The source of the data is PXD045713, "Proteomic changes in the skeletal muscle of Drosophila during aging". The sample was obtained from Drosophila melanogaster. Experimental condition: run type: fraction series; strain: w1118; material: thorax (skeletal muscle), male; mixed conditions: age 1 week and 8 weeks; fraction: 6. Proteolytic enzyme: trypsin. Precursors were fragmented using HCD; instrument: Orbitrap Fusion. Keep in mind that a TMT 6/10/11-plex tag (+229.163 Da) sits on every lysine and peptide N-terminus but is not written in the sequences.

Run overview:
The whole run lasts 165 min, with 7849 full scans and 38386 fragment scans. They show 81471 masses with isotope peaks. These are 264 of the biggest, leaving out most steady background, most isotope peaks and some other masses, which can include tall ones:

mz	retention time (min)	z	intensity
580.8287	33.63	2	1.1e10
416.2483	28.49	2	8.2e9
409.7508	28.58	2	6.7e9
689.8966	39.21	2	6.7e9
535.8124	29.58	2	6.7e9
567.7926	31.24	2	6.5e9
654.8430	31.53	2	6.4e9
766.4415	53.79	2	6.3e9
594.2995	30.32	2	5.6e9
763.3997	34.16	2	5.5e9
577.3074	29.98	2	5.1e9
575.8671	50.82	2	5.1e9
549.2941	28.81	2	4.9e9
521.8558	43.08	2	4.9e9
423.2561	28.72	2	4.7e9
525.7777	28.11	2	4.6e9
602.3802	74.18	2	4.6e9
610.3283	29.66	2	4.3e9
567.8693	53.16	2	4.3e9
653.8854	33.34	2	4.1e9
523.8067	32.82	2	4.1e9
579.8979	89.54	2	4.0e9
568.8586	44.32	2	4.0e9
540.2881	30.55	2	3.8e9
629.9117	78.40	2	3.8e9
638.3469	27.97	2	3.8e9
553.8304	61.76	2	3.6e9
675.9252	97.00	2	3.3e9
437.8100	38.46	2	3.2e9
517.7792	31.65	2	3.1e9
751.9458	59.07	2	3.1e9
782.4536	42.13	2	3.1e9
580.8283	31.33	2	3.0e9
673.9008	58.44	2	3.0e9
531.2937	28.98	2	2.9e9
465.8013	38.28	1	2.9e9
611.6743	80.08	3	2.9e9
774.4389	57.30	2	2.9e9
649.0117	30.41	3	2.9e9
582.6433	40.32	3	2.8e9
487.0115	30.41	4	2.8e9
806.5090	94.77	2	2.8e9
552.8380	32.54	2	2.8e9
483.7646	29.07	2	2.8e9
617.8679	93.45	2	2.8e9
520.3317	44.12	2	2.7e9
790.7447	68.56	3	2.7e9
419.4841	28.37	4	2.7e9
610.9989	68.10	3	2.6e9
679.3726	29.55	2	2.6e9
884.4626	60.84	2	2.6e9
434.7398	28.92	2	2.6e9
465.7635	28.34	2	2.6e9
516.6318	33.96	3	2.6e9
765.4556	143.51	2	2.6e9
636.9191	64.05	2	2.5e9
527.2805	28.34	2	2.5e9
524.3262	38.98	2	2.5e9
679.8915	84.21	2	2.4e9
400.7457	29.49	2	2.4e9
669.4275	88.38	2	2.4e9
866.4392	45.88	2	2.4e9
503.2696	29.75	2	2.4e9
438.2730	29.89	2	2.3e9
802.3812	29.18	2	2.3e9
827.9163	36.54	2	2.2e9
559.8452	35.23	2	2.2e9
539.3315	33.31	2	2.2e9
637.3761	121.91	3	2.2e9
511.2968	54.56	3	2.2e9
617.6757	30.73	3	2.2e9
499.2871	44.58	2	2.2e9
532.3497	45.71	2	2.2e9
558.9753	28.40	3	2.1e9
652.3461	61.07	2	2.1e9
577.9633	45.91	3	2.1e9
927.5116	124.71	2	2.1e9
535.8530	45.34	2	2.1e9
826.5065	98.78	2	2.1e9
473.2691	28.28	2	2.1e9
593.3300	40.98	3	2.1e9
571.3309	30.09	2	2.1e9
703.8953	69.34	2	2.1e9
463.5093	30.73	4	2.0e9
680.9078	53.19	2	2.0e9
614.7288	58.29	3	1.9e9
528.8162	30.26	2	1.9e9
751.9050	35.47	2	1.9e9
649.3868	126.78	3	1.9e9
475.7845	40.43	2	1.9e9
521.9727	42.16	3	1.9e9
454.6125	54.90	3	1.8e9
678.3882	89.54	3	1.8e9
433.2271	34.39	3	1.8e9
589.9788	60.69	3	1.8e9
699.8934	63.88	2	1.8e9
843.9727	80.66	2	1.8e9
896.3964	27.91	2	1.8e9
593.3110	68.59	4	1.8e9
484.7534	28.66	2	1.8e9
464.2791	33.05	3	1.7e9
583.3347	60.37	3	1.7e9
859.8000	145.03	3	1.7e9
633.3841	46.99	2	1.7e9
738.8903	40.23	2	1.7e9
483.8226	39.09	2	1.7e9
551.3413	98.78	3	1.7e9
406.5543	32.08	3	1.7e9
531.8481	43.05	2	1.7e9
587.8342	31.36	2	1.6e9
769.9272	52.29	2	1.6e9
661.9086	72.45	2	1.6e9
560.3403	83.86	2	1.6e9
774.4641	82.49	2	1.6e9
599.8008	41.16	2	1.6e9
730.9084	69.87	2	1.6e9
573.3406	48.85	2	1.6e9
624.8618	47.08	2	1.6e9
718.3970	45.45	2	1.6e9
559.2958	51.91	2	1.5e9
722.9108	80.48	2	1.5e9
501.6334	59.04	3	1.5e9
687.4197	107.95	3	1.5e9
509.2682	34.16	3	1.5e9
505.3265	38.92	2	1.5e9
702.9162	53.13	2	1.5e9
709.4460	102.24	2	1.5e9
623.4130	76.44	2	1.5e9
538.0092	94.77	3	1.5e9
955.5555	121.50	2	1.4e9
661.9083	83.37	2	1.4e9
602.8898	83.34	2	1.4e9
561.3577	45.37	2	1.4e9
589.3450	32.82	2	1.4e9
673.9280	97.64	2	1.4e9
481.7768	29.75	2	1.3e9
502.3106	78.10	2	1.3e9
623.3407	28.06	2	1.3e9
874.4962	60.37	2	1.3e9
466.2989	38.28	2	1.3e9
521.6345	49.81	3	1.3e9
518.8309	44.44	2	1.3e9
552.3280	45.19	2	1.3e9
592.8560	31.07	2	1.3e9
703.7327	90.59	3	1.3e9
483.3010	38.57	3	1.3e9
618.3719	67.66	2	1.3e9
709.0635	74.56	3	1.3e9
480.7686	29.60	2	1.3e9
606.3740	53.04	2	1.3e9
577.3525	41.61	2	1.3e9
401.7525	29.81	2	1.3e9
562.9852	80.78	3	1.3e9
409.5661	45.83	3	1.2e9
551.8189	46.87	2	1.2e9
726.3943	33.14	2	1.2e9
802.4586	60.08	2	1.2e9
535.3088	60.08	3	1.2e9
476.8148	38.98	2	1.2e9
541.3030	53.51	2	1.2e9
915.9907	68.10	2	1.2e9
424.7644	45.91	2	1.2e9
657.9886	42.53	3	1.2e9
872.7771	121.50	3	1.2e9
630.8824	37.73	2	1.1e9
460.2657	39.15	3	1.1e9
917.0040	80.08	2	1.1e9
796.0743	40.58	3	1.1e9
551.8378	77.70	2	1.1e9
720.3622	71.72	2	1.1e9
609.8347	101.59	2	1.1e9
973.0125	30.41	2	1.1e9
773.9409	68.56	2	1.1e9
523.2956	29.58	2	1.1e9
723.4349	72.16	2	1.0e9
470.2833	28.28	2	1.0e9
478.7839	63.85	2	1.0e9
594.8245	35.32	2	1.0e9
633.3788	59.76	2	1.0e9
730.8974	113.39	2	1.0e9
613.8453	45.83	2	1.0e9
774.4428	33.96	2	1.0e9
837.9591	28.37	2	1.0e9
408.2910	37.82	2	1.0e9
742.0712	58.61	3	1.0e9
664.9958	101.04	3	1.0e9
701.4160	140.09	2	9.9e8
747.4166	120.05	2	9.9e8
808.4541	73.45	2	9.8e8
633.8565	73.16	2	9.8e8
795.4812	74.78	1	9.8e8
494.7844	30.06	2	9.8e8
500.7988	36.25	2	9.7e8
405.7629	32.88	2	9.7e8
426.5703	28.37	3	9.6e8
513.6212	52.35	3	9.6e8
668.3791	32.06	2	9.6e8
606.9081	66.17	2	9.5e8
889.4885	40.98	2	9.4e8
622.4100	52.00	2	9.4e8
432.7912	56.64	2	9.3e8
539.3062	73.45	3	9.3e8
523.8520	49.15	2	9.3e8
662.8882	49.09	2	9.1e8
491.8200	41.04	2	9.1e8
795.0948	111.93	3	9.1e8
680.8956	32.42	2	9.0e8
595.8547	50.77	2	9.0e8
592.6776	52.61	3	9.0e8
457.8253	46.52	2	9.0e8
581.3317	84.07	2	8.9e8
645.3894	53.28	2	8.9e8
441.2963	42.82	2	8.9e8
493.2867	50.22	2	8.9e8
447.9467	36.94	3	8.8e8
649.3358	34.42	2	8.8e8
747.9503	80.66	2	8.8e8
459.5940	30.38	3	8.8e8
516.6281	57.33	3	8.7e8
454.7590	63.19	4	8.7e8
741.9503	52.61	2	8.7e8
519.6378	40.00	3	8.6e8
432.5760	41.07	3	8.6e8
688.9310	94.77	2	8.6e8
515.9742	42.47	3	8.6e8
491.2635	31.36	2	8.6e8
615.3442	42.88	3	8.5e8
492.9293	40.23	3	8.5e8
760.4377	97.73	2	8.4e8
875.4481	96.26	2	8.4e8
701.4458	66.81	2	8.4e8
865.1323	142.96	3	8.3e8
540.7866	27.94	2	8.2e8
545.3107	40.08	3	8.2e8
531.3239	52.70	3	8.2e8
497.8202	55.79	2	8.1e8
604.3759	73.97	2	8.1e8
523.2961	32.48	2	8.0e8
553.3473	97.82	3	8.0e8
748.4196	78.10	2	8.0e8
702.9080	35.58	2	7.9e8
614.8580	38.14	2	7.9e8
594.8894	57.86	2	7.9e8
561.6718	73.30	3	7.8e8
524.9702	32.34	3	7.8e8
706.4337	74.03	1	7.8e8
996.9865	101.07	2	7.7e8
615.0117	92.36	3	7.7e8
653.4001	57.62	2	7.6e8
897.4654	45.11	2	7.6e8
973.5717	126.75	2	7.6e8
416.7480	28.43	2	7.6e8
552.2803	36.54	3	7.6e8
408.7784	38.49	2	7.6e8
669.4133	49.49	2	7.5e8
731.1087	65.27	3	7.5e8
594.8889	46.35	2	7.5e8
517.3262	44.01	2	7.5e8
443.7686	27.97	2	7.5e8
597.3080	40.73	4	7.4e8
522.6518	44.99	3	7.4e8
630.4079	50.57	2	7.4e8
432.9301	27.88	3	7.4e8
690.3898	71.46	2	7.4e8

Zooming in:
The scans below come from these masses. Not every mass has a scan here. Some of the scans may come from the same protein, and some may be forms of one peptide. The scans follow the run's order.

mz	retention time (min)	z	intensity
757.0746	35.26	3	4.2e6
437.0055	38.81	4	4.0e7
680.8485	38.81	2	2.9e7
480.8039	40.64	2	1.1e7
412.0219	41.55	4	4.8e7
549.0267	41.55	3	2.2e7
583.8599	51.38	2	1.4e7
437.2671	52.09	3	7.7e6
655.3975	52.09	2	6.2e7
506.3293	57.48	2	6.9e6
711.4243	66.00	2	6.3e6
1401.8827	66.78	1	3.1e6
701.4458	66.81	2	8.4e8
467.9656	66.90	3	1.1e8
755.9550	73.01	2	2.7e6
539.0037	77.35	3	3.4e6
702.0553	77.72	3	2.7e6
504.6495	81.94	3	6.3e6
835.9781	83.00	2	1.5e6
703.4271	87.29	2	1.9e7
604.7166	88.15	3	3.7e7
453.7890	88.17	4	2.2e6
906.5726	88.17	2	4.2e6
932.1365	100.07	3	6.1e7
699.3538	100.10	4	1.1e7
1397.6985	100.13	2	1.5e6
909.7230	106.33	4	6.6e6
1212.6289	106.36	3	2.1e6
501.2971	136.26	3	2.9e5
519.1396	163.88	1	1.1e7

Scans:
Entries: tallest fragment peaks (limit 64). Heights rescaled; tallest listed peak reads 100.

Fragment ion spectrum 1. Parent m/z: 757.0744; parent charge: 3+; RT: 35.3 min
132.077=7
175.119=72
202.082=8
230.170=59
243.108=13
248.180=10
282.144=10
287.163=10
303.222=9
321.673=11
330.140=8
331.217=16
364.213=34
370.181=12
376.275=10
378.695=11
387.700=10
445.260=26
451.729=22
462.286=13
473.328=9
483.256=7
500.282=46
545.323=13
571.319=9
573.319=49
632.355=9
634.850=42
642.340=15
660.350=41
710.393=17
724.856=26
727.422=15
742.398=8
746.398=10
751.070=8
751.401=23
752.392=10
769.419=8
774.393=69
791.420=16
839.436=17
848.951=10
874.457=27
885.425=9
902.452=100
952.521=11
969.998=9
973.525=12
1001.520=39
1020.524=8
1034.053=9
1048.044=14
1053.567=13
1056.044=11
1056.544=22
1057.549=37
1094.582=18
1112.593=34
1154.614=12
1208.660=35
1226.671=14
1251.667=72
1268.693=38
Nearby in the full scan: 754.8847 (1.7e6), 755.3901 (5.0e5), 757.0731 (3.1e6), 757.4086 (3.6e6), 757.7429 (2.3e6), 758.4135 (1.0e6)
Peak annotations:
175.119,y1 +R
500.282,y4 +PVE
727.422,y6 +AR
364.213,y6²⁺
1268.693,y11
634.850,y11²⁺
848.951,y15²⁺
969.998,y17²⁺ +NQ
331.217,b1 +T
445.260,b2 +N
573.319,b3 +Q
660.350,b4 +S
774.393,b5 +N
902.452,b6 +Q
1001.520,b7 +V
1048.044,b17²⁺
483.256,y4-NH3
710.393,y6-NH3
839.436,y7-NH3
952.521,y8-NH3
1053.567,y9-NH3
1154.614,y10-NH3
1251.667,y11-NH3
642.340,b4-H2O
885.425,b6-NH3
303.222,a1
545.323,a3
632.355,a4
746.398,a5
874.457,a6
973.525,a7
751.070,precursor-H2O³⁺
751.401,precursor-NH3³⁺
202.082,int SN
243.108,int NQ
330.140,int NQS
230.170,cleaved tag
Possible identities:
1. TNQSNQVPTTLEARPVER: 0.99
Source protein: Lethal(2) giant larvae protein (l(2)gl, P08111)

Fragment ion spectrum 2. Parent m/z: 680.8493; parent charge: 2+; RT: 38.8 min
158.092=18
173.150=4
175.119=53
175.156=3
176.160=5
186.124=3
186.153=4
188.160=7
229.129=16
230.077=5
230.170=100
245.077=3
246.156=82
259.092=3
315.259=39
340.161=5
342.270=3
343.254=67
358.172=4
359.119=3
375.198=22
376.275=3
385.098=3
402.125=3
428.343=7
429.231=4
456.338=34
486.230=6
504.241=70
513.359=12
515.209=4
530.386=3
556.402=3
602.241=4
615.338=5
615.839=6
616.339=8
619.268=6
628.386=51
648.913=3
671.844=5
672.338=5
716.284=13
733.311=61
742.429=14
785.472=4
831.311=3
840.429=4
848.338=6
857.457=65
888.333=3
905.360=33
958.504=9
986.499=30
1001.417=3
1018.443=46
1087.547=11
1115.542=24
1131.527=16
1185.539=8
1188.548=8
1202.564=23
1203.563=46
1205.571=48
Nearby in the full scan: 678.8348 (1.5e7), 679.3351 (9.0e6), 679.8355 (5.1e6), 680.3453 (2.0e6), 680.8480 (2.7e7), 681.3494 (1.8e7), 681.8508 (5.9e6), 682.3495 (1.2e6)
Peak annotations:
175.119,y1 +R
246.156,y2 +A
375.198,y3 +E
504.241,y4 +E
619.268,y5 +D
733.311,y6 +N
848.338,y7 +D
905.360,y8 +G
1018.443,y9 +L
343.254,b1 +L
456.338,b2 +L
513.359,b3 +G
628.386,b4 +D
742.429,b5 +N
857.457,b6 +D
986.499,b7 +E
1115.542,b8 +E
158.092,y1-NH3
229.129,y2-NH3
358.172,y3-NH3
486.230,y4-H2O
602.241,y5-NH3
716.284,y6-NH3
831.311,y7-NH3
888.333,y8-NH3
1001.417,y9-NH3
840.429,b6-NH3
315.259,a1
428.343,a2
958.504,a7
1087.547,a8
671.844,precursor-H2O²⁺
672.338,precursor-NH3²⁺
230.077,int DN
245.077,int DE
259.092,int EE
359.119,int NDE
402.125,int GDND
230.170,cleaved tag
Possible identities:
1. LLGDNDEEAR: 0.99
Source protein: RE49565p (Dmel\CG5500, Q9VBA6)

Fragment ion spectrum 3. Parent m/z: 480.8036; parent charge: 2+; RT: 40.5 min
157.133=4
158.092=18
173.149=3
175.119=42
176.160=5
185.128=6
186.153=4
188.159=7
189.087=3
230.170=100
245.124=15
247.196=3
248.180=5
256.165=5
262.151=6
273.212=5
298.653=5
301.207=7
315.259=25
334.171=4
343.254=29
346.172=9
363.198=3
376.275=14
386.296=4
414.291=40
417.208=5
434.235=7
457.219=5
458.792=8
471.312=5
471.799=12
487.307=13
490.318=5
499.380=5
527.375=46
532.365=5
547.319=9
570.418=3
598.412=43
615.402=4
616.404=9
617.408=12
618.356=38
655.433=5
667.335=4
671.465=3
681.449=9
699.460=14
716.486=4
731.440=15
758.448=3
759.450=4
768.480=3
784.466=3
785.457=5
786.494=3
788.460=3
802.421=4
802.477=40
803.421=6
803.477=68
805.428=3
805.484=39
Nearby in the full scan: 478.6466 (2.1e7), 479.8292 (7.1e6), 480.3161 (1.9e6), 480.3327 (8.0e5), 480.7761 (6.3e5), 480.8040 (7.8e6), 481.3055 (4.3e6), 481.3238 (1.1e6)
Peak annotations:
175.119,y1 +R
262.151,y2 +S
363.198,y3 +T
434.235,y4 +A
547.319,y5 +L
618.356,y6 +A
343.254,b1 +I
414.291,b2 +A
527.375,b3 +L
598.412,b4 +A
699.460,b5 +T
786.494,b6 +S
158.092,y1-NH3
245.124,y2-NH3
346.172,y3-NH3
417.208,y4-NH3
681.449,b5-H2O
768.480,b6-H2O
315.259,a1
386.296,a2
499.380,a3
570.418,a4
671.465,a5
471.799,precursor-H2O²⁺
157.133,int AL-CO
185.128,int AL
189.087,int TS
256.165,int ALA
230.170,cleaved tag
Possible identities:
1. IALATSR: 0.99
Source protein: Lethal(2) giant larvae protein (l(2)gl, P08111)

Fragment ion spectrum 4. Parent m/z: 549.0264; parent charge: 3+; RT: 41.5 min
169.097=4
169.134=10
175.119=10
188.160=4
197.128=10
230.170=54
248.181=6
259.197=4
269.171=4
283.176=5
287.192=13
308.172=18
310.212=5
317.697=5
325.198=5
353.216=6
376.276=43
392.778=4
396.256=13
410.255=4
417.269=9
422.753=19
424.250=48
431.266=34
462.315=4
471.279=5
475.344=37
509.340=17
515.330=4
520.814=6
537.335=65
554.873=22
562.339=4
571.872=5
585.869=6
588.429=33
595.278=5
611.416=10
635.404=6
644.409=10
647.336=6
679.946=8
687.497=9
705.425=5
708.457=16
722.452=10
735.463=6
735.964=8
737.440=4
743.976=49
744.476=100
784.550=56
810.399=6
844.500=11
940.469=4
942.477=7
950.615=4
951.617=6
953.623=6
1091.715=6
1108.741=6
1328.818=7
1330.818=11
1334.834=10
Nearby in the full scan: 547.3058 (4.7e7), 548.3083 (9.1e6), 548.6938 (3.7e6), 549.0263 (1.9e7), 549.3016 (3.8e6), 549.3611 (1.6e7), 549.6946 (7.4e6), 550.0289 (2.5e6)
Peak annotations:
376.276,y1 +K
475.344,y2 +V
588.429,y3 +I
687.497,y4 +V
784.550,y5 +P
392.778,y5²⁺
1108.741,y8 +PAR
554.873,y8²⁺
611.416,y9²⁺ +L
679.946,y10²⁺ +H
287.192,b1 +G
424.250,b2 +H
537.335,b3 +L
269.171,b3²⁺
317.697,b4²⁺ +P
705.425,b5 +A
353.216,b5²⁺
431.266,b6²⁺ +R
585.869,b9²⁺ +PVI
635.404,b10²⁺ +V
462.315,y6-NH3²⁺
1091.715,y8-NH3
844.500,b6-NH3
422.753,b6-NH3²⁺
471.279,b7-NH3²⁺
520.814,b8-NH3²⁺
259.197,a1
396.256,a2
509.340,a3
169.097,int PA
169.134,int PV-CO
197.128,int PV
310.212,int PVI
325.198,int PAR
230.170,cleaved tag
Possible identities:
1. GHLPARPVIVK: 0.99
Source protein: Large ribosomal subunit protein uL15 (RpL27A, P41092)

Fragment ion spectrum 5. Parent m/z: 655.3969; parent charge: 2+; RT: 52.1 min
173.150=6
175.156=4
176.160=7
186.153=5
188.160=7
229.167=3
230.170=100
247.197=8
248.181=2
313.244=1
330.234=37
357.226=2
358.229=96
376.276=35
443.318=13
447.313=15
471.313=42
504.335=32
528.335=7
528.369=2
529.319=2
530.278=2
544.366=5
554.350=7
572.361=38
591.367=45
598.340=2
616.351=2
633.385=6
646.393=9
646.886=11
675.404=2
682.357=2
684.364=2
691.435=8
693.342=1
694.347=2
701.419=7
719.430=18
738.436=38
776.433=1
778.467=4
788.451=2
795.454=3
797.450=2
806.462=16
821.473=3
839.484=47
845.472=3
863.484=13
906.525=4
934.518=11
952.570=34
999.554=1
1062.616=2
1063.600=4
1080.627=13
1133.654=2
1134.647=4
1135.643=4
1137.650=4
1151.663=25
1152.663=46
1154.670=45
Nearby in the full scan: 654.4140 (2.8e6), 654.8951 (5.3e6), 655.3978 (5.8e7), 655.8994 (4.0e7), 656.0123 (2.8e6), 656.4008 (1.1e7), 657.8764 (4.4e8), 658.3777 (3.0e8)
Peak annotations:
376.276,y1 +K
447.313,y2 +A
504.335,y3 +G
591.367,y4 +S
738.436,y5 +F
839.484,y6 +T
952.570,y7 +L
358.229,b1 +Q
471.313,b2 +L
572.361,b3 +T
719.430,b4 +F
806.462,b5 +S
863.484,b6 +G
934.518,b7 +A
821.473,y6-H2O
554.350,b3-H2O
701.419,b4-H2O
788.451,b5-H2O
845.472,b6-H2O
330.234,a1
443.318,a2
544.366,a3
691.435,a4
778.467,a5
906.525,a7
646.393,precursor-H2O²⁺
646.886,precursor-NH3²⁺
230.170,cleaved tag
Possible identities:
1. QLTFSGAK: 0.99
Source protein: Luciferin 4-monooxygenase (pdgy, Q9VXZ8)

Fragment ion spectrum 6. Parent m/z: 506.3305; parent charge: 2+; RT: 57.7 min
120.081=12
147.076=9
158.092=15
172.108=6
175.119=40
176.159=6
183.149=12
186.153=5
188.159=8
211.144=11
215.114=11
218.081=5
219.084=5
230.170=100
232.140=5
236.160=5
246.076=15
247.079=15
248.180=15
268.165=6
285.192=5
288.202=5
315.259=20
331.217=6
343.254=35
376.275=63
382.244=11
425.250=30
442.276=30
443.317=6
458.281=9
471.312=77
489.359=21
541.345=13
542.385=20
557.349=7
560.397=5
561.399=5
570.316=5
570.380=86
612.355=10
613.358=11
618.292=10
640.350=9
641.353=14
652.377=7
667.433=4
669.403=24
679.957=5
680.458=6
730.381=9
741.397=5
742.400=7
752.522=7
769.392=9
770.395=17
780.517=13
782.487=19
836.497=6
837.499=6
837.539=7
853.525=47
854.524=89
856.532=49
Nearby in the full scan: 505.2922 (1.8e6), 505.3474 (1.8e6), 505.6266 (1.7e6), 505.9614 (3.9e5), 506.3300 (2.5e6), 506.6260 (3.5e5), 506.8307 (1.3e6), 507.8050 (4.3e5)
Peak annotations:
175.119,y1 +R
232.140,y2 +G
442.276,y4 +PL
541.345,y5 +V
669.403,y6 +Q
343.254,b1 +L
471.312,b2 +Q
570.380,b3 +V
667.433,b4 +P
780.517,b5 +L
837.539,b6 +G
158.092,y1-NH3
215.114,y2-NH3
425.250,y4-NH3
652.377,y6-NH3
315.259,a1
443.317,a2
542.385,a3
752.522,a5
268.165,int PLG
230.170,cleaved tag
Possible identities:
1. LQVPLGR: 0.99
Source protein: Medium-chain acyl-CoA ligase ACSF2, mitochondrial (Acsf2, Q9VMR6)

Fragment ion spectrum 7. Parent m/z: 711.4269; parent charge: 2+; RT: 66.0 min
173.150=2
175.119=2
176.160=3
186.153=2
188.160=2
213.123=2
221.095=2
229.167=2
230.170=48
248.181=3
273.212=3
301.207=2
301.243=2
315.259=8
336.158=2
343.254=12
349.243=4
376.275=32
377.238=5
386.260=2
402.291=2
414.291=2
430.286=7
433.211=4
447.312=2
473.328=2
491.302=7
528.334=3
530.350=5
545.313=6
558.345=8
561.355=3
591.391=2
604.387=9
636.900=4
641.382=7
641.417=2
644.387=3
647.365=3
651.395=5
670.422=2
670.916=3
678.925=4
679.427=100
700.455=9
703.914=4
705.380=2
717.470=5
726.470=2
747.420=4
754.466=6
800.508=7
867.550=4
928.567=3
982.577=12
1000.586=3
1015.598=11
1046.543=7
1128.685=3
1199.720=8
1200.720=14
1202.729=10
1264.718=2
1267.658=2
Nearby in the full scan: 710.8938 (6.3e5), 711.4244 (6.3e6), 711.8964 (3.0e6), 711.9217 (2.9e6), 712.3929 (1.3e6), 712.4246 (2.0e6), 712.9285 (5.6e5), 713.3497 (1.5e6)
Peak annotations:
376.275,y1 +K
491.302,y2 +D
604.387,y3 +L
717.470,y4 +I
343.254,b1 +L
430.286,b2 +S
558.345,b3 +Q
705.380,b4 +M[Oxidation]
800.508,y5-CH4SO
928.567,y6-CH4SO
1015.598,y7-CH4SO
641.382,b4-CH4SO
754.466,b5-CH4SO
867.550,b6-CH4SO
982.577,b7-CH4SO
315.259,a1
402.291,a2
530.350,a3
679.427,precursor-CH4SO²⁺
230.170,cleaved tag
Possible identities:
1. LSQM[Oxidation]ILDK: 0.99
Source protein: 26S proteasome non-ATPase regulatory subunit 11 (Rpn6, Q7KLV9)

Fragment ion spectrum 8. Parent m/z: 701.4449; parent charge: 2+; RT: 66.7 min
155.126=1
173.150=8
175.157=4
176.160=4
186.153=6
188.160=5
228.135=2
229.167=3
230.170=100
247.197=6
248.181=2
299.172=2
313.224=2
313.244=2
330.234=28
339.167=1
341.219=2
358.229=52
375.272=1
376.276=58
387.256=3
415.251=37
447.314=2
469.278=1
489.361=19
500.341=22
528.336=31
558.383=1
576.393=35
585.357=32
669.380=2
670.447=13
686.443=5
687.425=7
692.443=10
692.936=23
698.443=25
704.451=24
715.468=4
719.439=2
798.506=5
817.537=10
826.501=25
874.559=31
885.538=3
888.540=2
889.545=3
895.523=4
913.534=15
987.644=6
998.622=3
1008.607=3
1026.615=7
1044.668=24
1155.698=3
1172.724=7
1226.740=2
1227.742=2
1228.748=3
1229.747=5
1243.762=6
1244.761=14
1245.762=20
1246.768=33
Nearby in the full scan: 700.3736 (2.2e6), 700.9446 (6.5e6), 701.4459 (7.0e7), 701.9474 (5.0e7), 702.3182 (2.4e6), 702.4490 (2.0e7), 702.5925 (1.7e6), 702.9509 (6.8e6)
Peak annotations:
376.276,y1 +K
489.361,y2 +L
576.393,y3 +S
704.451,y4 +Q
817.537,y5 +L
874.559,y6 +G
987.644,y7 +L
1044.668,y8 +G
358.229,b1 +Q
415.251,b2 +G
528.336,b3 +L
585.357,b4 +G
698.443,b5 +L
826.501,b6 +Q
913.534,b7 +S
1026.615,b8 +L
558.383,y3-H2O
686.443,y4-H2O
687.425,y4-NH3
895.523,b7-H2O
1008.607,b8-H2O
330.234,a1
387.256,a2
500.341,a3
670.447,a5
798.506,a6
885.538,a7
998.622,a8
692.443,precursor-H2O²⁺
692.936,precursor-NH3²⁺
228.135,int GLG
299.172,int GLQ
341.219,int GLGL
230.170,cleaved tag
Possible identities:
1. QGLGLQSLK: 0.99
Source protein: GEO09626p1 (ND-MLRQ, Q8SYJ2)

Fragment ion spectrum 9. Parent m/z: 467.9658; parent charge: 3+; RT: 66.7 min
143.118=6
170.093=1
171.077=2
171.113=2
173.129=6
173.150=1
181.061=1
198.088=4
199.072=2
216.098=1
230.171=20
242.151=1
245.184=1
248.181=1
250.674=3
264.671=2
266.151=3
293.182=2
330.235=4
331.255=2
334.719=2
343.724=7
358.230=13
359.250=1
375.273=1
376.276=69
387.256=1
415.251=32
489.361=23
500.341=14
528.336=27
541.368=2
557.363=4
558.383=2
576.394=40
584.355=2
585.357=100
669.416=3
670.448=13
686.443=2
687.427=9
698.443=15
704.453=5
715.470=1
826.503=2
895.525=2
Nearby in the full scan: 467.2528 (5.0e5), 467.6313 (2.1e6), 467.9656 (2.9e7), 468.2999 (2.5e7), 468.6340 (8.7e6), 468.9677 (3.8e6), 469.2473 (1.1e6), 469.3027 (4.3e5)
The same neutral mass as scan 8, at another charge and at about the same time. Shared peaks include that scan's b3, b4, b5, b6, y1, y2, y3 and y4.
Peak annotations:
376.276,y1 +K
489.361,y2 +L
245.184,y2²⁺
576.394,y3 +S
704.453,y4 +Q
358.230,b1 +Q
415.251,b2 +G
528.336,b3 +L
585.357,b4 +G
698.443,b5 +L
826.503,b6 +Q
359.250,y1-NH3
558.383,y3-H2O
686.443,y4-H2O
687.427,y4-NH3
343.724,y4-H2O²⁺
895.525,b7-H2O
330.235,a1
387.256,a2
500.341,a3
557.363,a4
670.448,a5
143.118,int GL-CO
171.113,int GL
198.088,int QS-H2O
216.098,int QS
242.151,int LQ
230.171,cleaved tag
Possible identities:
1. QGLGLQSLK: 0.99
Source protein: GEO09626p1 (ND-MLRQ, Q8SYJ2)

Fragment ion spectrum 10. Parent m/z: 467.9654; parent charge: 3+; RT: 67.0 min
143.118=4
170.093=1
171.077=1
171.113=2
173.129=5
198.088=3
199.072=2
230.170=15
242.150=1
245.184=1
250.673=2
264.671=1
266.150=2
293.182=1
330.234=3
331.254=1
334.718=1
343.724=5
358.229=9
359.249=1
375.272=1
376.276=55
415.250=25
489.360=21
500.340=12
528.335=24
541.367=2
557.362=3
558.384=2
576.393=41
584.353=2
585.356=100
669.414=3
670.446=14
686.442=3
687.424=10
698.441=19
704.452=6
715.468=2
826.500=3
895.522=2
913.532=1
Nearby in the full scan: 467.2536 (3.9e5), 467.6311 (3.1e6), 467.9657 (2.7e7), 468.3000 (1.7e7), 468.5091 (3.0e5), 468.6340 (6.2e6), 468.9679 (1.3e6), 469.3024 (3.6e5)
The same neutral mass as scan 8, at another charge and at about the same time. Shared peaks include scan 8's b4, b5, b6, b7, y1, y2, y3 and y4.
Peak annotations:
376.276,y1 +K
489.360,y2 +L
245.184,y2²⁺
576.393,y3 +S
704.452,y4 +Q
358.229,b1 +Q
415.250,b2 +G
528.335,b3 +L
585.356,b4 +G
698.441,b5 +L
826.500,b6 +Q
913.532,b7 +S
359.249,y1-NH3
558.384,y3-H2O
686.442,y4-H2O
687.424,y4-NH3
343.724,y4-H2O²⁺
895.522,b7-H2O
330.234,a1
500.340,a3
557.362,a4
670.446,a5
143.118,int GL-CO
171.113,int GL
242.150,int LQ
230.170,cleaved tag
Possible identities:
1. QGLGLQSLK: 0.99
Source protein: GEO09626p1 (ND-MLRQ, Q8SYJ2)

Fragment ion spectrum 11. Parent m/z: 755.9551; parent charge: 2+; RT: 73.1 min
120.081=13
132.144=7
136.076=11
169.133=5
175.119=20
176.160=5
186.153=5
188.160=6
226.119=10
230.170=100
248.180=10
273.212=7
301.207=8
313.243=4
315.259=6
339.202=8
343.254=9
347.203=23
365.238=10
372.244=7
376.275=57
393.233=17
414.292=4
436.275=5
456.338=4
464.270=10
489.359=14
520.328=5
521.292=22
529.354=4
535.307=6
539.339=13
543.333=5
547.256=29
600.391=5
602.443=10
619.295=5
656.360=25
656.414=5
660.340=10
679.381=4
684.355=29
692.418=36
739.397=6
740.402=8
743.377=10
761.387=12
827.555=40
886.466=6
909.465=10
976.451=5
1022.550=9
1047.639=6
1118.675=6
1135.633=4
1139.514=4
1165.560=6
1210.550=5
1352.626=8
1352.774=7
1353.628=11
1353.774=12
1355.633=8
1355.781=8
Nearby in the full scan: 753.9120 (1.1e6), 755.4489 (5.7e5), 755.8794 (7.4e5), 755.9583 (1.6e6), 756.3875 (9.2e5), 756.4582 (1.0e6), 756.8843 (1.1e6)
Peak annotations:
376.275,y1 +K
489.359,y2 +I
602.443,y3 +L
827.555,y5 +PQ
1047.639,y7 +GY
1118.675,y8 +A
393.233,b1 +Y
464.270,b2 +A
521.292,b3 +G
684.355,b4 +Y
909.465,b6 +PQ
1022.550,b7 +L
1135.633,b8 +I
365.238,a1
436.275,a2
656.360,a4
339.202,int PQL
136.076,Y immonium
230.170,cleaved tag
Possible identities:
1. YAGYPQLIK: 0.99
Source protein: Receptor mediated endocytosis 8, isoform A (Rme-8, A1Z7S0)
Likely also present: AAYFGFYDTAR (2+, m/z 755.88): y1 175.119, y3 347.203, b2 372.244, b3 535.307, b5 739.397, b6 886.466, y8 976.451, y9 1139.514, y10 1210.550

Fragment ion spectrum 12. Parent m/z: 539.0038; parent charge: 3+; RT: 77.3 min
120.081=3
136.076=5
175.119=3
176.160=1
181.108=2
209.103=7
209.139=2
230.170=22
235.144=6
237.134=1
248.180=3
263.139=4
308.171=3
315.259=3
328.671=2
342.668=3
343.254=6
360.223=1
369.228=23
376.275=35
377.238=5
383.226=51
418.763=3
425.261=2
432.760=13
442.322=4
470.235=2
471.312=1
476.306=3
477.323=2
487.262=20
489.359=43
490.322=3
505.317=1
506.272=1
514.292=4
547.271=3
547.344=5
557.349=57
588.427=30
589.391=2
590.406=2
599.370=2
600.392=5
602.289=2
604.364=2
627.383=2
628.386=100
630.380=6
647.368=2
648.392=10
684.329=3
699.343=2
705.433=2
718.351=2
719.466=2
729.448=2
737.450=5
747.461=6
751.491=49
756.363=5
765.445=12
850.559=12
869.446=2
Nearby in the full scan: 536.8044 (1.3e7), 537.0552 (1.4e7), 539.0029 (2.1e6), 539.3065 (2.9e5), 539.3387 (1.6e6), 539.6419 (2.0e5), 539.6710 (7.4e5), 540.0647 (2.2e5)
Peak annotations:
376.275,y1 +K
489.359,y2 +L
588.427,y3 +V
751.491,y4 +Y
850.559,y5 +V
343.254,b1 +L
442.322,b2 +V
557.349,b3 +D
628.386,b4 +A
765.445,b5 +H
383.226,b5²⁺
432.760,b6²⁺ +V
514.292,b7²⁺ +Y
315.259,a1
600.392,a4
737.450,a5
181.108,int AH-CO
209.103,int AH
209.139,int HV-CO
235.144,int VY-CO
237.134,int HV
263.139,int VY
308.171,int AHV
136.076,Y immonium
230.170,cleaved tag
Possible identities:
1. LVDAHVYVLK: 0.99
Source protein: Translation initiation factor eIF2B subunit gamma (eIF2B-gamma-RA, Q95SC4)

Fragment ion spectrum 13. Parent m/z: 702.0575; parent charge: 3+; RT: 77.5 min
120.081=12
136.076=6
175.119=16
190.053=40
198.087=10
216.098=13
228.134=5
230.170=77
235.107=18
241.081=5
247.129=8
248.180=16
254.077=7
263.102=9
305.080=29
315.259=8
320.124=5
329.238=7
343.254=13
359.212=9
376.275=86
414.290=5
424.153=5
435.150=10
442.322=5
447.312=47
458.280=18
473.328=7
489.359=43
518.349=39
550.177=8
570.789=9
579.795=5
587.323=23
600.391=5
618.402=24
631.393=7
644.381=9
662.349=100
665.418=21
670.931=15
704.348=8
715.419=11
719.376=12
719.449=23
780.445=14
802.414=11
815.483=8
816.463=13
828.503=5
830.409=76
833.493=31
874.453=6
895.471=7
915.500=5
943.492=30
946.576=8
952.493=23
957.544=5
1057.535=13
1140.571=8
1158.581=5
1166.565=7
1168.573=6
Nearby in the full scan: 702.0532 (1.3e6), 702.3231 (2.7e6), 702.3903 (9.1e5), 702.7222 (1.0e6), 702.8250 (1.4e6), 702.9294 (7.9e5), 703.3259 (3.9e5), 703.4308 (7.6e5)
Peak annotations:
376.275,y1 +K
489.359,y2 +L
618.402,y3 +E
719.449,y4 +T
833.493,y5 +N
946.576,y6 +L
359.212,b1 +E
458.280,b2 +V
587.323,b3 +E
830.409,b5 +DQ
943.492,b6 +L
1057.535,b7 +N
1158.581,b8 +T
600.391,y3-H2O
815.483,y5-H2O
816.463,y5-NH3
1140.571,b8-H2O
802.414,a5
915.500,a6
230.170,cleaved tag
Possible identities:
1. EVEDQLNTLNTELK: 0.99
Source protein: Coiled-coil domain-containing protein 93 (fidipidine, A1ZAC7)

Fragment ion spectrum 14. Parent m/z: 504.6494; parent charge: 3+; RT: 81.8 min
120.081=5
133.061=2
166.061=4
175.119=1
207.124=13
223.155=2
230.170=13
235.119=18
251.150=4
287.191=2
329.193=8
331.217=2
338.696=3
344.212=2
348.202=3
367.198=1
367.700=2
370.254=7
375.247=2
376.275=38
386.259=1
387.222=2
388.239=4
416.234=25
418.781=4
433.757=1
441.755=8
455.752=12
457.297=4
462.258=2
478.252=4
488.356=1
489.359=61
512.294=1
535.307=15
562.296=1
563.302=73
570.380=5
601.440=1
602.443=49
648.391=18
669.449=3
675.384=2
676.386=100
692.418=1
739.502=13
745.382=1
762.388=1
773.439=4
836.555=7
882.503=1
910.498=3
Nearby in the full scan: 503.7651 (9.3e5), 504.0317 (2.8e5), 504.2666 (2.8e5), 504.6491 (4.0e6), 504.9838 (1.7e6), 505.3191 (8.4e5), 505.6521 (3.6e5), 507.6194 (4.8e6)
Peak annotations:
376.275,y1 +K
489.359,y2 +I
602.443,y3 +L
739.502,y4 +H
370.254,y4²⁺
836.555,y5 +P
418.781,y5²⁺
287.191,b1 +G
416.234,b2 +E
563.302,b3 +F
676.386,b4 +L
773.439,b5 +P
910.498,b6 +H
455.752,b6²⁺
512.294,b7²⁺ +L
388.239,a2
535.307,a3
648.391,a4
882.503,a6
207.124,int PH-CO
223.155,int HL-CO
235.119,int PH
251.150,int HL
348.202,int LPH
120.081,F immonium
230.170,cleaved tag
Possible identities:
1. GEFLPHLIK: 0.99
Source protein: Translation initiation factor eIF2B subunit gamma (eIF2B-gamma-RA, Q95SC4)

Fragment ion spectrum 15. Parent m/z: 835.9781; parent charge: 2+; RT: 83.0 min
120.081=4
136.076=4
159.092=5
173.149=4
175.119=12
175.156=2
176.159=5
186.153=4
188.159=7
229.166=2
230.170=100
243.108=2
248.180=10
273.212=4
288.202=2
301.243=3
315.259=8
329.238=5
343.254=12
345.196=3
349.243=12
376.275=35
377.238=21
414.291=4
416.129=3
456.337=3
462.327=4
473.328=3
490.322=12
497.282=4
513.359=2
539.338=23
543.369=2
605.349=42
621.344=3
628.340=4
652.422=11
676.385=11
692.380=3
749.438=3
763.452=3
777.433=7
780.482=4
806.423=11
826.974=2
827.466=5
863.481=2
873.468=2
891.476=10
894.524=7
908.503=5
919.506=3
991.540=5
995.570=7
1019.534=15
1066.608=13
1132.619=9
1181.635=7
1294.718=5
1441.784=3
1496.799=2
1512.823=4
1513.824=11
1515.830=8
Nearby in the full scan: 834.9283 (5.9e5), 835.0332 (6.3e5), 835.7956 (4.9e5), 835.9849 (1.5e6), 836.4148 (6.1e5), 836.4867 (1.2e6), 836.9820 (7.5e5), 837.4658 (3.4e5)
Peak annotations:
376.275,y1 +K
539.338,y2 +Y
652.422,y3 +L
780.482,y4 +Q
894.524,y5 +N
995.570,y6 +T
1066.608,y7 +A
1181.635,y8 +D
1294.718,y9 +L
377.238,b1 +F
490.322,b2 +L
605.349,b3 +D
676.385,b4 +A
777.433,b5 +T
891.476,b6 +N
1019.534,b7 +Q
1132.619,b8 +L
763.452,y4-NH3
873.468,b6-H2O
349.243,a1
462.327,a2
749.438,a5
863.481,a6
991.540,a7
826.974,precursor-H2O²⁺
827.466,precursor-NH3²⁺
243.108,int NQ
120.081,F immonium
136.076,Y immonium
230.170,cleaved tag
Possible identities:
1. FLDATNQLYK: 0.99
Source protein: Cullin-4A (Cul4, Q5BI50)

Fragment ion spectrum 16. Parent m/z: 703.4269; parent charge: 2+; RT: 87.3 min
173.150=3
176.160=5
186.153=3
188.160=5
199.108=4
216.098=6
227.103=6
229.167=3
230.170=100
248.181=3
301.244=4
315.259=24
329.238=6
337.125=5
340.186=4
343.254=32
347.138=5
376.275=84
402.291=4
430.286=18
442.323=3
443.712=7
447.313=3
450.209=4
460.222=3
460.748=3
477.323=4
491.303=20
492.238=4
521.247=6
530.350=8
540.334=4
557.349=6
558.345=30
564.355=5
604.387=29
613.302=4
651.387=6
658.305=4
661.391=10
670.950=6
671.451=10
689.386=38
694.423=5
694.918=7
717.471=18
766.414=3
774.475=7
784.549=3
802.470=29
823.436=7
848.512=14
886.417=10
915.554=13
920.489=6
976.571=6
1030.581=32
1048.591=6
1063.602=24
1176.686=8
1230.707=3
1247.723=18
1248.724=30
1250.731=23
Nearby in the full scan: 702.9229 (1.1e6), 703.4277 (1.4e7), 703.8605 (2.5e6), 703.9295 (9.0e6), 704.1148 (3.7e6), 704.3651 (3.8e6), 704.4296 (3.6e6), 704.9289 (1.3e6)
Against scan 7, the neutral mass is about 16.00 Da lighter. Shared peaks include that scan's b1, b2, b3, y1, y2, y3 and y4. Shifted by that mass: scan 7's b4 to 689.386.
Peak annotations:
376.275,y1 +K
491.303,y2 +D
604.387,y3 +L
717.471,y4 +I
848.512,y5 +M
976.571,y6 +Q
1063.602,y7 +S
343.254,b1 +L
430.286,b2 +S
558.345,b3 +Q
689.386,b4 +M
802.470,b5 +I
915.554,b6 +L
1030.581,b7 +D
540.334,b3-H2O
315.259,a1
402.291,a2
530.350,a3
661.391,a4
774.475,a5
694.423,precursor-H2O²⁺
694.918,precursor-NH3²⁺
216.098,int SQ
347.138,int SQM
460.222,int SQMI
230.170,cleaved tag
Possible identities:
1. LSQMILDK: 0.99
Source protein: 26S proteasome non-ATPase regulatory subunit 11 (Rpn6, Q7KLV9)

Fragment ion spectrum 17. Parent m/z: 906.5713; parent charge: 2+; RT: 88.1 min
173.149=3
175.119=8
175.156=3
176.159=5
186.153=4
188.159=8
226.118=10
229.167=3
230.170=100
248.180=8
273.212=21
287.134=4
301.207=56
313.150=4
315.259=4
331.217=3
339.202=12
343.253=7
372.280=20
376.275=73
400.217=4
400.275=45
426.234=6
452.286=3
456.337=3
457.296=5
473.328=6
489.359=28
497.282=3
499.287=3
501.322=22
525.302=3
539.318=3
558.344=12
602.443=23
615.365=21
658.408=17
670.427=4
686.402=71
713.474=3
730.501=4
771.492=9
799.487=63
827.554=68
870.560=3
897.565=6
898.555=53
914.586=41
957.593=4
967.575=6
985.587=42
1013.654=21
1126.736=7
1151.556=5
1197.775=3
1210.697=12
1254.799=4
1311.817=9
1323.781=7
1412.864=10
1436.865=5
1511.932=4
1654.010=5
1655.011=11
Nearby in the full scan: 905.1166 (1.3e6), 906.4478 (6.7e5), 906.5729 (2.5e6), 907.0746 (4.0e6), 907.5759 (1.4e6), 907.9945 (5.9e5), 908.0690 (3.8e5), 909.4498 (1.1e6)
Peak annotations:
376.275,y1 +K
489.359,y2 +I
602.443,y3 +L
730.501,y4 +Q
827.554,y5 +P
914.586,y6 +S
1013.654,y7 +V
1126.736,y8 +I
1197.775,y9 +A
1254.799,y10 +G
1311.817,y11 +G
1412.864,y12 +T
1511.932,y13 +V
301.207,b1 +A
400.275,b2 +V
501.322,b3 +T
558.344,b4 +G
615.365,b5 +G
686.402,b6 +A
799.487,b7 +I
898.555,b8 +V
985.587,b9 +S
1210.697,b11 +PQ
1323.781,b12 +L
1436.865,b13 +I
713.474,y4-NH3
967.575,b9-H2O
273.212,a1
372.280,a2
473.328,a3
658.408,a6
771.492,a7
870.560,a8
957.593,a9
897.565,precursor-H2O²⁺
226.118,int PQ
287.134,int TGGA
313.150,int SPQ
339.202,int PQL
426.234,int SPQL
452.286,int PQLI
230.170,cleaved tag
Possible identities:
1. AVTGGAIVSPQLIK: 0.99
Source protein: Medium-chain acyl-CoA ligase ACSF2, mitochondrial (Acsf2, Q9VMR6)

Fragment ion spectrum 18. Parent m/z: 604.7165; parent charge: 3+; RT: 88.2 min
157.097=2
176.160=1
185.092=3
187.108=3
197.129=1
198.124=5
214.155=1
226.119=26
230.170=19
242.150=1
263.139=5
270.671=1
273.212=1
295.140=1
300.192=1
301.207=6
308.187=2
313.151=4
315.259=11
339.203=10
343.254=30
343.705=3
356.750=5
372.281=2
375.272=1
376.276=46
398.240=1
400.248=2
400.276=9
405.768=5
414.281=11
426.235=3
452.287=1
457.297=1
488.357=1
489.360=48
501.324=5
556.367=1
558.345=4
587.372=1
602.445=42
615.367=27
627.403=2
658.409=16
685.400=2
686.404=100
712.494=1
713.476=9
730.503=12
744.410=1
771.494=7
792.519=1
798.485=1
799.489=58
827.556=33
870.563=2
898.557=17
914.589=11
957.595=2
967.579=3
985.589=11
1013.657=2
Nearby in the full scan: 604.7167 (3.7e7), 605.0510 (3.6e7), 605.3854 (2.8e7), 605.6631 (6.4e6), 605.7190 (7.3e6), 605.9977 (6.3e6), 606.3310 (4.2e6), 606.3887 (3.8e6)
Same neutral mass as scan 17, in a different charge state and at about the same time. Shared peaks include scan 17's b9, y1, y2, y3, y4, y5, y6 and y7.
Peak annotations:
376.276,y1 +K
489.360,y2 +I
602.445,y3 +L
730.503,y4 +Q
827.556,y5 +P
414.281,y5²⁺
914.589,y6 +S
1013.657,y7 +V
301.207,b1 +A
400.276,b2 +V
501.324,b3 +T
558.345,b4 +G
615.367,b5 +G
686.404,b6 +A
799.489,b7 +I
898.557,b8 +V
985.589,b9 +S
712.494,y4-H2O
713.476,y4-NH3
405.768,y5-NH3²⁺
967.579,b9-H2O
273.212,a1
372.281,a2
587.372,a5
658.409,a6
771.494,a7
870.563,a8
957.595,a9
157.097,int SP-CO
185.092,int SP
187.108,int VS
198.124,int PQ-CO
214.155,int QL-CO
226.119,int PQ
242.150,int QL
295.140,int SPQ-H2O
300.192,int IVS
313.151,int SPQ
339.203,int PQL
426.235,int SPQL
452.287,int PQLI
230.170,cleaved tag
Possible identities:
1. AVTGGAIVSPQLIK: 0.99
Source protein: Medium-chain acyl-CoA ligase ACSF2, mitochondrial (Acsf2, Q9VMR6)

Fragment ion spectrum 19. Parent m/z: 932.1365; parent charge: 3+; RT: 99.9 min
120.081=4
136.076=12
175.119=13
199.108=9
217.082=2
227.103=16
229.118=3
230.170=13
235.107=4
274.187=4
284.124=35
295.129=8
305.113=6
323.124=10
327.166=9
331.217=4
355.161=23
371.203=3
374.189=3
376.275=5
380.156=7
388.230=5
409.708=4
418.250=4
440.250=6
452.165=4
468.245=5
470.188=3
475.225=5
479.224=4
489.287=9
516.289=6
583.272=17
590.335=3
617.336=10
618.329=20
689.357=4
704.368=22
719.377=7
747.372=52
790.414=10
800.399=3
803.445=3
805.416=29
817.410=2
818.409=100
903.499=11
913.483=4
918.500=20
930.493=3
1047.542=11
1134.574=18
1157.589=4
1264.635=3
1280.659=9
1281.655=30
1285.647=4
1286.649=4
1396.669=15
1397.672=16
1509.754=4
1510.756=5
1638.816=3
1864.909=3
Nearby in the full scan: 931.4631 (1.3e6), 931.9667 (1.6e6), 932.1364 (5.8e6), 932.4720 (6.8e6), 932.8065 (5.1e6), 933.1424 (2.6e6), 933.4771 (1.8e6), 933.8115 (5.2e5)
Peak annotations:
175.119,y1 +R
274.187,y2 +V
388.230,y3 +N
516.289,y4 +Q
617.336,y5 +T
704.368,y6 +S
805.416,y7 +T
918.500,y8 +L
1047.542,y9 +E
1134.574,y10 +S
1396.669,y12 +DF
1509.754,y13 +I
331.217,b1 +T
418.250,b2 +S
489.287,b3 +A
618.329,b4 +E
747.372,b5 +E
818.409,b6 +A
1157.589,b9 +LPE
1285.647,b11 +GA
371.203,y3-NH3
800.399,b6-H2O
913.483,b7-H2O
590.335,a4
719.377,a5
790.414,a6
199.108,int PE-CO
217.082,int SE
227.103,int PE
229.118,int ID
235.107,int FS
284.124,int PEG
355.161,int PEGA
468.245,int PEGAI
583.272,int PEGAID
120.081,F immonium
230.170,cleaved tag
1286.649,b11+i
1397.672,y12+i
1510.756,y13+i
Possible identities:
1. TSAEEALPEGAIDFSELTSTQNVR: 0.99
Source protein: Luciferin 4-monooxygenase (pdgy, Q9VXZ8)

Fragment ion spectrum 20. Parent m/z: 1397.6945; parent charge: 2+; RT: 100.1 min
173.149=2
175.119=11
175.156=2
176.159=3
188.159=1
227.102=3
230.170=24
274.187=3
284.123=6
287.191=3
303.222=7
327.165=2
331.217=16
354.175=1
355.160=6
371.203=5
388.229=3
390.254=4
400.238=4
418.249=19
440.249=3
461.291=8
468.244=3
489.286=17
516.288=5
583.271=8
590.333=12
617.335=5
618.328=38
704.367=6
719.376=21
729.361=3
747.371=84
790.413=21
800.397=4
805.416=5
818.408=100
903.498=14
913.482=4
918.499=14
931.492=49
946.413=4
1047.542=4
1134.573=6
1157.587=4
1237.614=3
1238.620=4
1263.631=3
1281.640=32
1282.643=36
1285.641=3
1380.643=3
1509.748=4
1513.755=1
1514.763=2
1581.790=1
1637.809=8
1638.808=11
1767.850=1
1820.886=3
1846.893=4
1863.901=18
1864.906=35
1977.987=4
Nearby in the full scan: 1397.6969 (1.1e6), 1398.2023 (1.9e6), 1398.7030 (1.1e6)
Same neutral mass as scan 19, at another charge and at about the same time. The peaks in common include scan 19's y4, y5, y6, y7, y8, y9, y10 and y13.
Peak annotations:
175.119,y1 +R
274.187,y2 +V
388.229,y3 +N
516.288,y4 +Q
617.335,y5 +T
704.367,y6 +S
805.416,y7 +T
918.499,y8 +L
1047.542,y9 +E
1134.573,y10 +S
1281.640,y11 +F
1509.748,y13 +ID
1637.809,y15 +GA
1863.901,y17 +PE
331.217,b1 +T
418.249,b2 +S
489.286,b3 +A
618.328,b4 +E
747.371,b5 +E
818.408,b6 +A
931.492,b7 +L
1157.587,b9 +PE
1285.641,b11 +GA
1513.755,b13 +ID
371.203,y3-NH3
1263.631,y11-H2O
1846.893,y17-NH3
400.238,b2-H2O
729.361,b5-H2O
800.397,b6-H2O
913.482,b7-H2O
303.222,a1
390.254,a2
461.291,a3
590.333,a4
719.376,a5
790.413,a6
903.498,a7
227.102,int PE
284.123,int PEG
355.160,int PEGA
468.244,int PEGAI
583.271,int PEGAID
230.170,cleaved tag
1282.643,y11+i
1514.763,b13+i
1638.808,y15+i
1864.906,y17+i
Possible identities:
1. TSAEEALPEGAIDFSELTSTQNVR: 0.99
Source protein: Luciferin 4-monooxygenase (pdgy, Q9VXZ8)

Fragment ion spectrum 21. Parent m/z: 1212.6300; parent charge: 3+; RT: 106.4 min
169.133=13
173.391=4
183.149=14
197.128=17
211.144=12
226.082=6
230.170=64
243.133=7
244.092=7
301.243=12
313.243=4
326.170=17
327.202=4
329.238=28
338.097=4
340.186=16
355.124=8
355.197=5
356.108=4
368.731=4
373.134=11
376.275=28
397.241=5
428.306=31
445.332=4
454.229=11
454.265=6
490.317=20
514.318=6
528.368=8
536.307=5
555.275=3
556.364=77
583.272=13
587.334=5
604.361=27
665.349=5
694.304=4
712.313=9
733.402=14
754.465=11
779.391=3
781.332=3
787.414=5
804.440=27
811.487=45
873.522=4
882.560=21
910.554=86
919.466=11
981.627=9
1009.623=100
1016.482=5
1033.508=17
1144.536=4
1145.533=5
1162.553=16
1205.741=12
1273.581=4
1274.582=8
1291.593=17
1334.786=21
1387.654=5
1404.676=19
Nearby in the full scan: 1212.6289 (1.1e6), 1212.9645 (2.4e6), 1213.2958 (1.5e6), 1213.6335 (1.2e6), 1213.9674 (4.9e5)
Peak annotations:
376.275,y1 +K
490.317,y2 +N
604.361,y3 +N
733.402,y4 +E
804.440,y5 +A
919.466,y6 +D
1033.508,y7 +N
1162.553,y8 +E
1291.593,y9 +E
1404.676,y10 +L
329.238,b1 +V
428.306,b2 +V
556.364,b3 +Q
754.465,b5 +PT
811.487,b6 +G
910.554,b7 +V
1009.623,b8 +V
1205.741,b10 +PV
1334.786,b11 +E
587.334,y3-NH3
787.414,y5-NH3
1016.482,y7-NH3
1144.536,y8-H2O
1145.533,y8-NH3
1273.581,y9-H2O
1387.654,y10-NH3
301.243,a1
528.368,a3
882.560,a7
981.627,a8
169.133,int VP-CO
183.149,int PL-CO
197.128,int VP
211.144,int PL
226.082,int EN-H2O
243.133,int LE
244.092,int EN
326.170,int PVE
340.186,int EPL
355.124,int ENE-H2O
355.197,int PTGV
373.134,int ENE
454.229,int PLEN
454.265,int PTGVV
536.307,int PVEPL
583.272,int PLENE
665.349,int PVEPLE
712.313,int PLENEE
230.170,cleaved tag
Possible identities:
1. VVQPTGVVPVEPLENEESVLEENDAENNK: 0.99
Source protein: Lethal(2) giant larvae protein (l(2)gl, P08111)

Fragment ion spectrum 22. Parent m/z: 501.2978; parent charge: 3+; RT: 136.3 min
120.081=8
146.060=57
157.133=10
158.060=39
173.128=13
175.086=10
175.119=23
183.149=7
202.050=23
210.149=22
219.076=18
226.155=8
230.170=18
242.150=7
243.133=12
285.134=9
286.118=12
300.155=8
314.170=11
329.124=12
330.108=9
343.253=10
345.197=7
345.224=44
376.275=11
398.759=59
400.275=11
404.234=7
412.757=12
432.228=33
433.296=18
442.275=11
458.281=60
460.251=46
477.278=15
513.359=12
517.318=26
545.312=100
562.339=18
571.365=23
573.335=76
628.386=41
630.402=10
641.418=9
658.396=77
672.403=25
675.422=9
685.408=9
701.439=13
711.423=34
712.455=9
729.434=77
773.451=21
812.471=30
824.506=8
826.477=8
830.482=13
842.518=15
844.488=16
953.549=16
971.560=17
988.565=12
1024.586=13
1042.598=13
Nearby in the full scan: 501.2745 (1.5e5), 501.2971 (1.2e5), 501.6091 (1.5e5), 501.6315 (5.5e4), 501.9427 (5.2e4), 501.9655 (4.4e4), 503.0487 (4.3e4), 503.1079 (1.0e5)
Peak annotations:
175.119,y1 +R
345.224,y3 +AV
460.251,y4 +D
573.335,y5 +L
672.403,y6 +V
773.451,y7 +T
844.488,y8 +A
345.197,b1 +D
432.228,b2 +S
545.312,b3 +L
658.396,b4 +L
729.434,b5 +A
830.482,b6 +T
826.477,y8-H2O
711.423,b5-H2O
812.471,b6-H2O
404.234,a2
517.318,a3
630.402,a4
701.439,a5
300.155,int LDA
230.170,cleaved tag
Possible identities:
1. DSLLATVLDAVR: 0.99
Source protein: Receptor mediated endocytosis 8, isoform A (Rme-8, A1Z7S0)

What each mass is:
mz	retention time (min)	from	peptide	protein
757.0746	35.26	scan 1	TNQSNQVPTTLEARPVER	l(2)gl
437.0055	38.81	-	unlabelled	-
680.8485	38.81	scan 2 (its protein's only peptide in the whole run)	LLGDNDEEAR	RE49565p (Q9VBA6) (rests on one peptide)
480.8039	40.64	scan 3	IALATSR	l(2)gl
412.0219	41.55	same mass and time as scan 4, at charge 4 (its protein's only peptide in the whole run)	GHLPARPVIVK	RpL27A (rests on one peptide)
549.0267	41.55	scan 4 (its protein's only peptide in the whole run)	GHLPARPVIVK	RpL27A (rests on one peptide)
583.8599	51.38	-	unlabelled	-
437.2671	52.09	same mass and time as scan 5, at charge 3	QLTFSGAK	pdgy
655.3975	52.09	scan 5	QLTFSGAK	pdgy
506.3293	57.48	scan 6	LQVPLGR	Acsf2
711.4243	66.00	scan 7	LSQM[Oxidation]ILDK	Rpn6
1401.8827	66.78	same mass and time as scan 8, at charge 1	QGLGLQSLK	ND-MLRQ
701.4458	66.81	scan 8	QGLGLQSLK	ND-MLRQ
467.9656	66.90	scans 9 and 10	QGLGLQSLK	ND-MLRQ
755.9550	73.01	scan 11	YAGYPQLIK	Rme-8
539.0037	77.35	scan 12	LVDAHVYVLK	eIF2B-gamma-RA
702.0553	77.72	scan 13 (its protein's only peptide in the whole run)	EVEDQLNTLNTELK	fidipidine (rests on one peptide)
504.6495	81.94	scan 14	GEFLPHLIK	eIF2B-gamma-RA
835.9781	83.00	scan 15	FLDATNQLYK	Cul4
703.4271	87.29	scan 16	LSQMILDK	Rpn6
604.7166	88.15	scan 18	AVTGGAIVSPQLIK	Acsf2
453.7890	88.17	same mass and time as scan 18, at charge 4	AVTGGAIVSPQLIK	Acsf2
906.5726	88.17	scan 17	AVTGGAIVSPQLIK	Acsf2
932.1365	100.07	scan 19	TSAEEALPEGAIDFSELTSTQNVR	pdgy
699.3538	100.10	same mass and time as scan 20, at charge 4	TSAEEALPEGAIDFSELTSTQNVR	pdgy
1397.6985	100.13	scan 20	TSAEEALPEGAIDFSELTSTQNVR	pdgy
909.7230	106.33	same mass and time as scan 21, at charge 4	VVQPTGVVPVEPLENEESVLEENDAENNK	l(2)gl
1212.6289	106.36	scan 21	VVQPTGVVPVEPLENEESVLEENDAENNK	l(2)gl
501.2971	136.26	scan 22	DSLLATVLDAVR	Rme-8
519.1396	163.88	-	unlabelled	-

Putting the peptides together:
- Scans 1, 3 and 21: 3 peptides of Lethal(2) giant larvae protein (l(2)gl, P08111). These scans cover residues 676-693 and 960-995 of its 1161 residues.
- Scans 5, 19 and 20: 2 peptides of Luciferin 4-monooxygenase (pdgy, Q9VXZ8). These scans cover residues 170-177 and 207-230 of its 597 residues.
- Scans 6, 17 and 18: 2 peptides of Medium-chain acyl-CoA ligase ACSF2, mitochondrial (Acsf2, Q9VMR6). These scans cover residues 340-346 and 350-363 of its 593 residues.
- Scans 11 and 22: 2 peptides of Receptor mediated endocytosis 8, isoform A (Rme-8, A1Z7S0). These scans cover residues 312-323 and 1394-1402 of its 2408 residues.
- Scans 12 and 14: 2 peptides of Translation initiation factor eIF2B subunit gamma (eIF2B-gamma-RA, Q95SC4). These scans cover residues 235-244 and 262-270 of its 488 residues.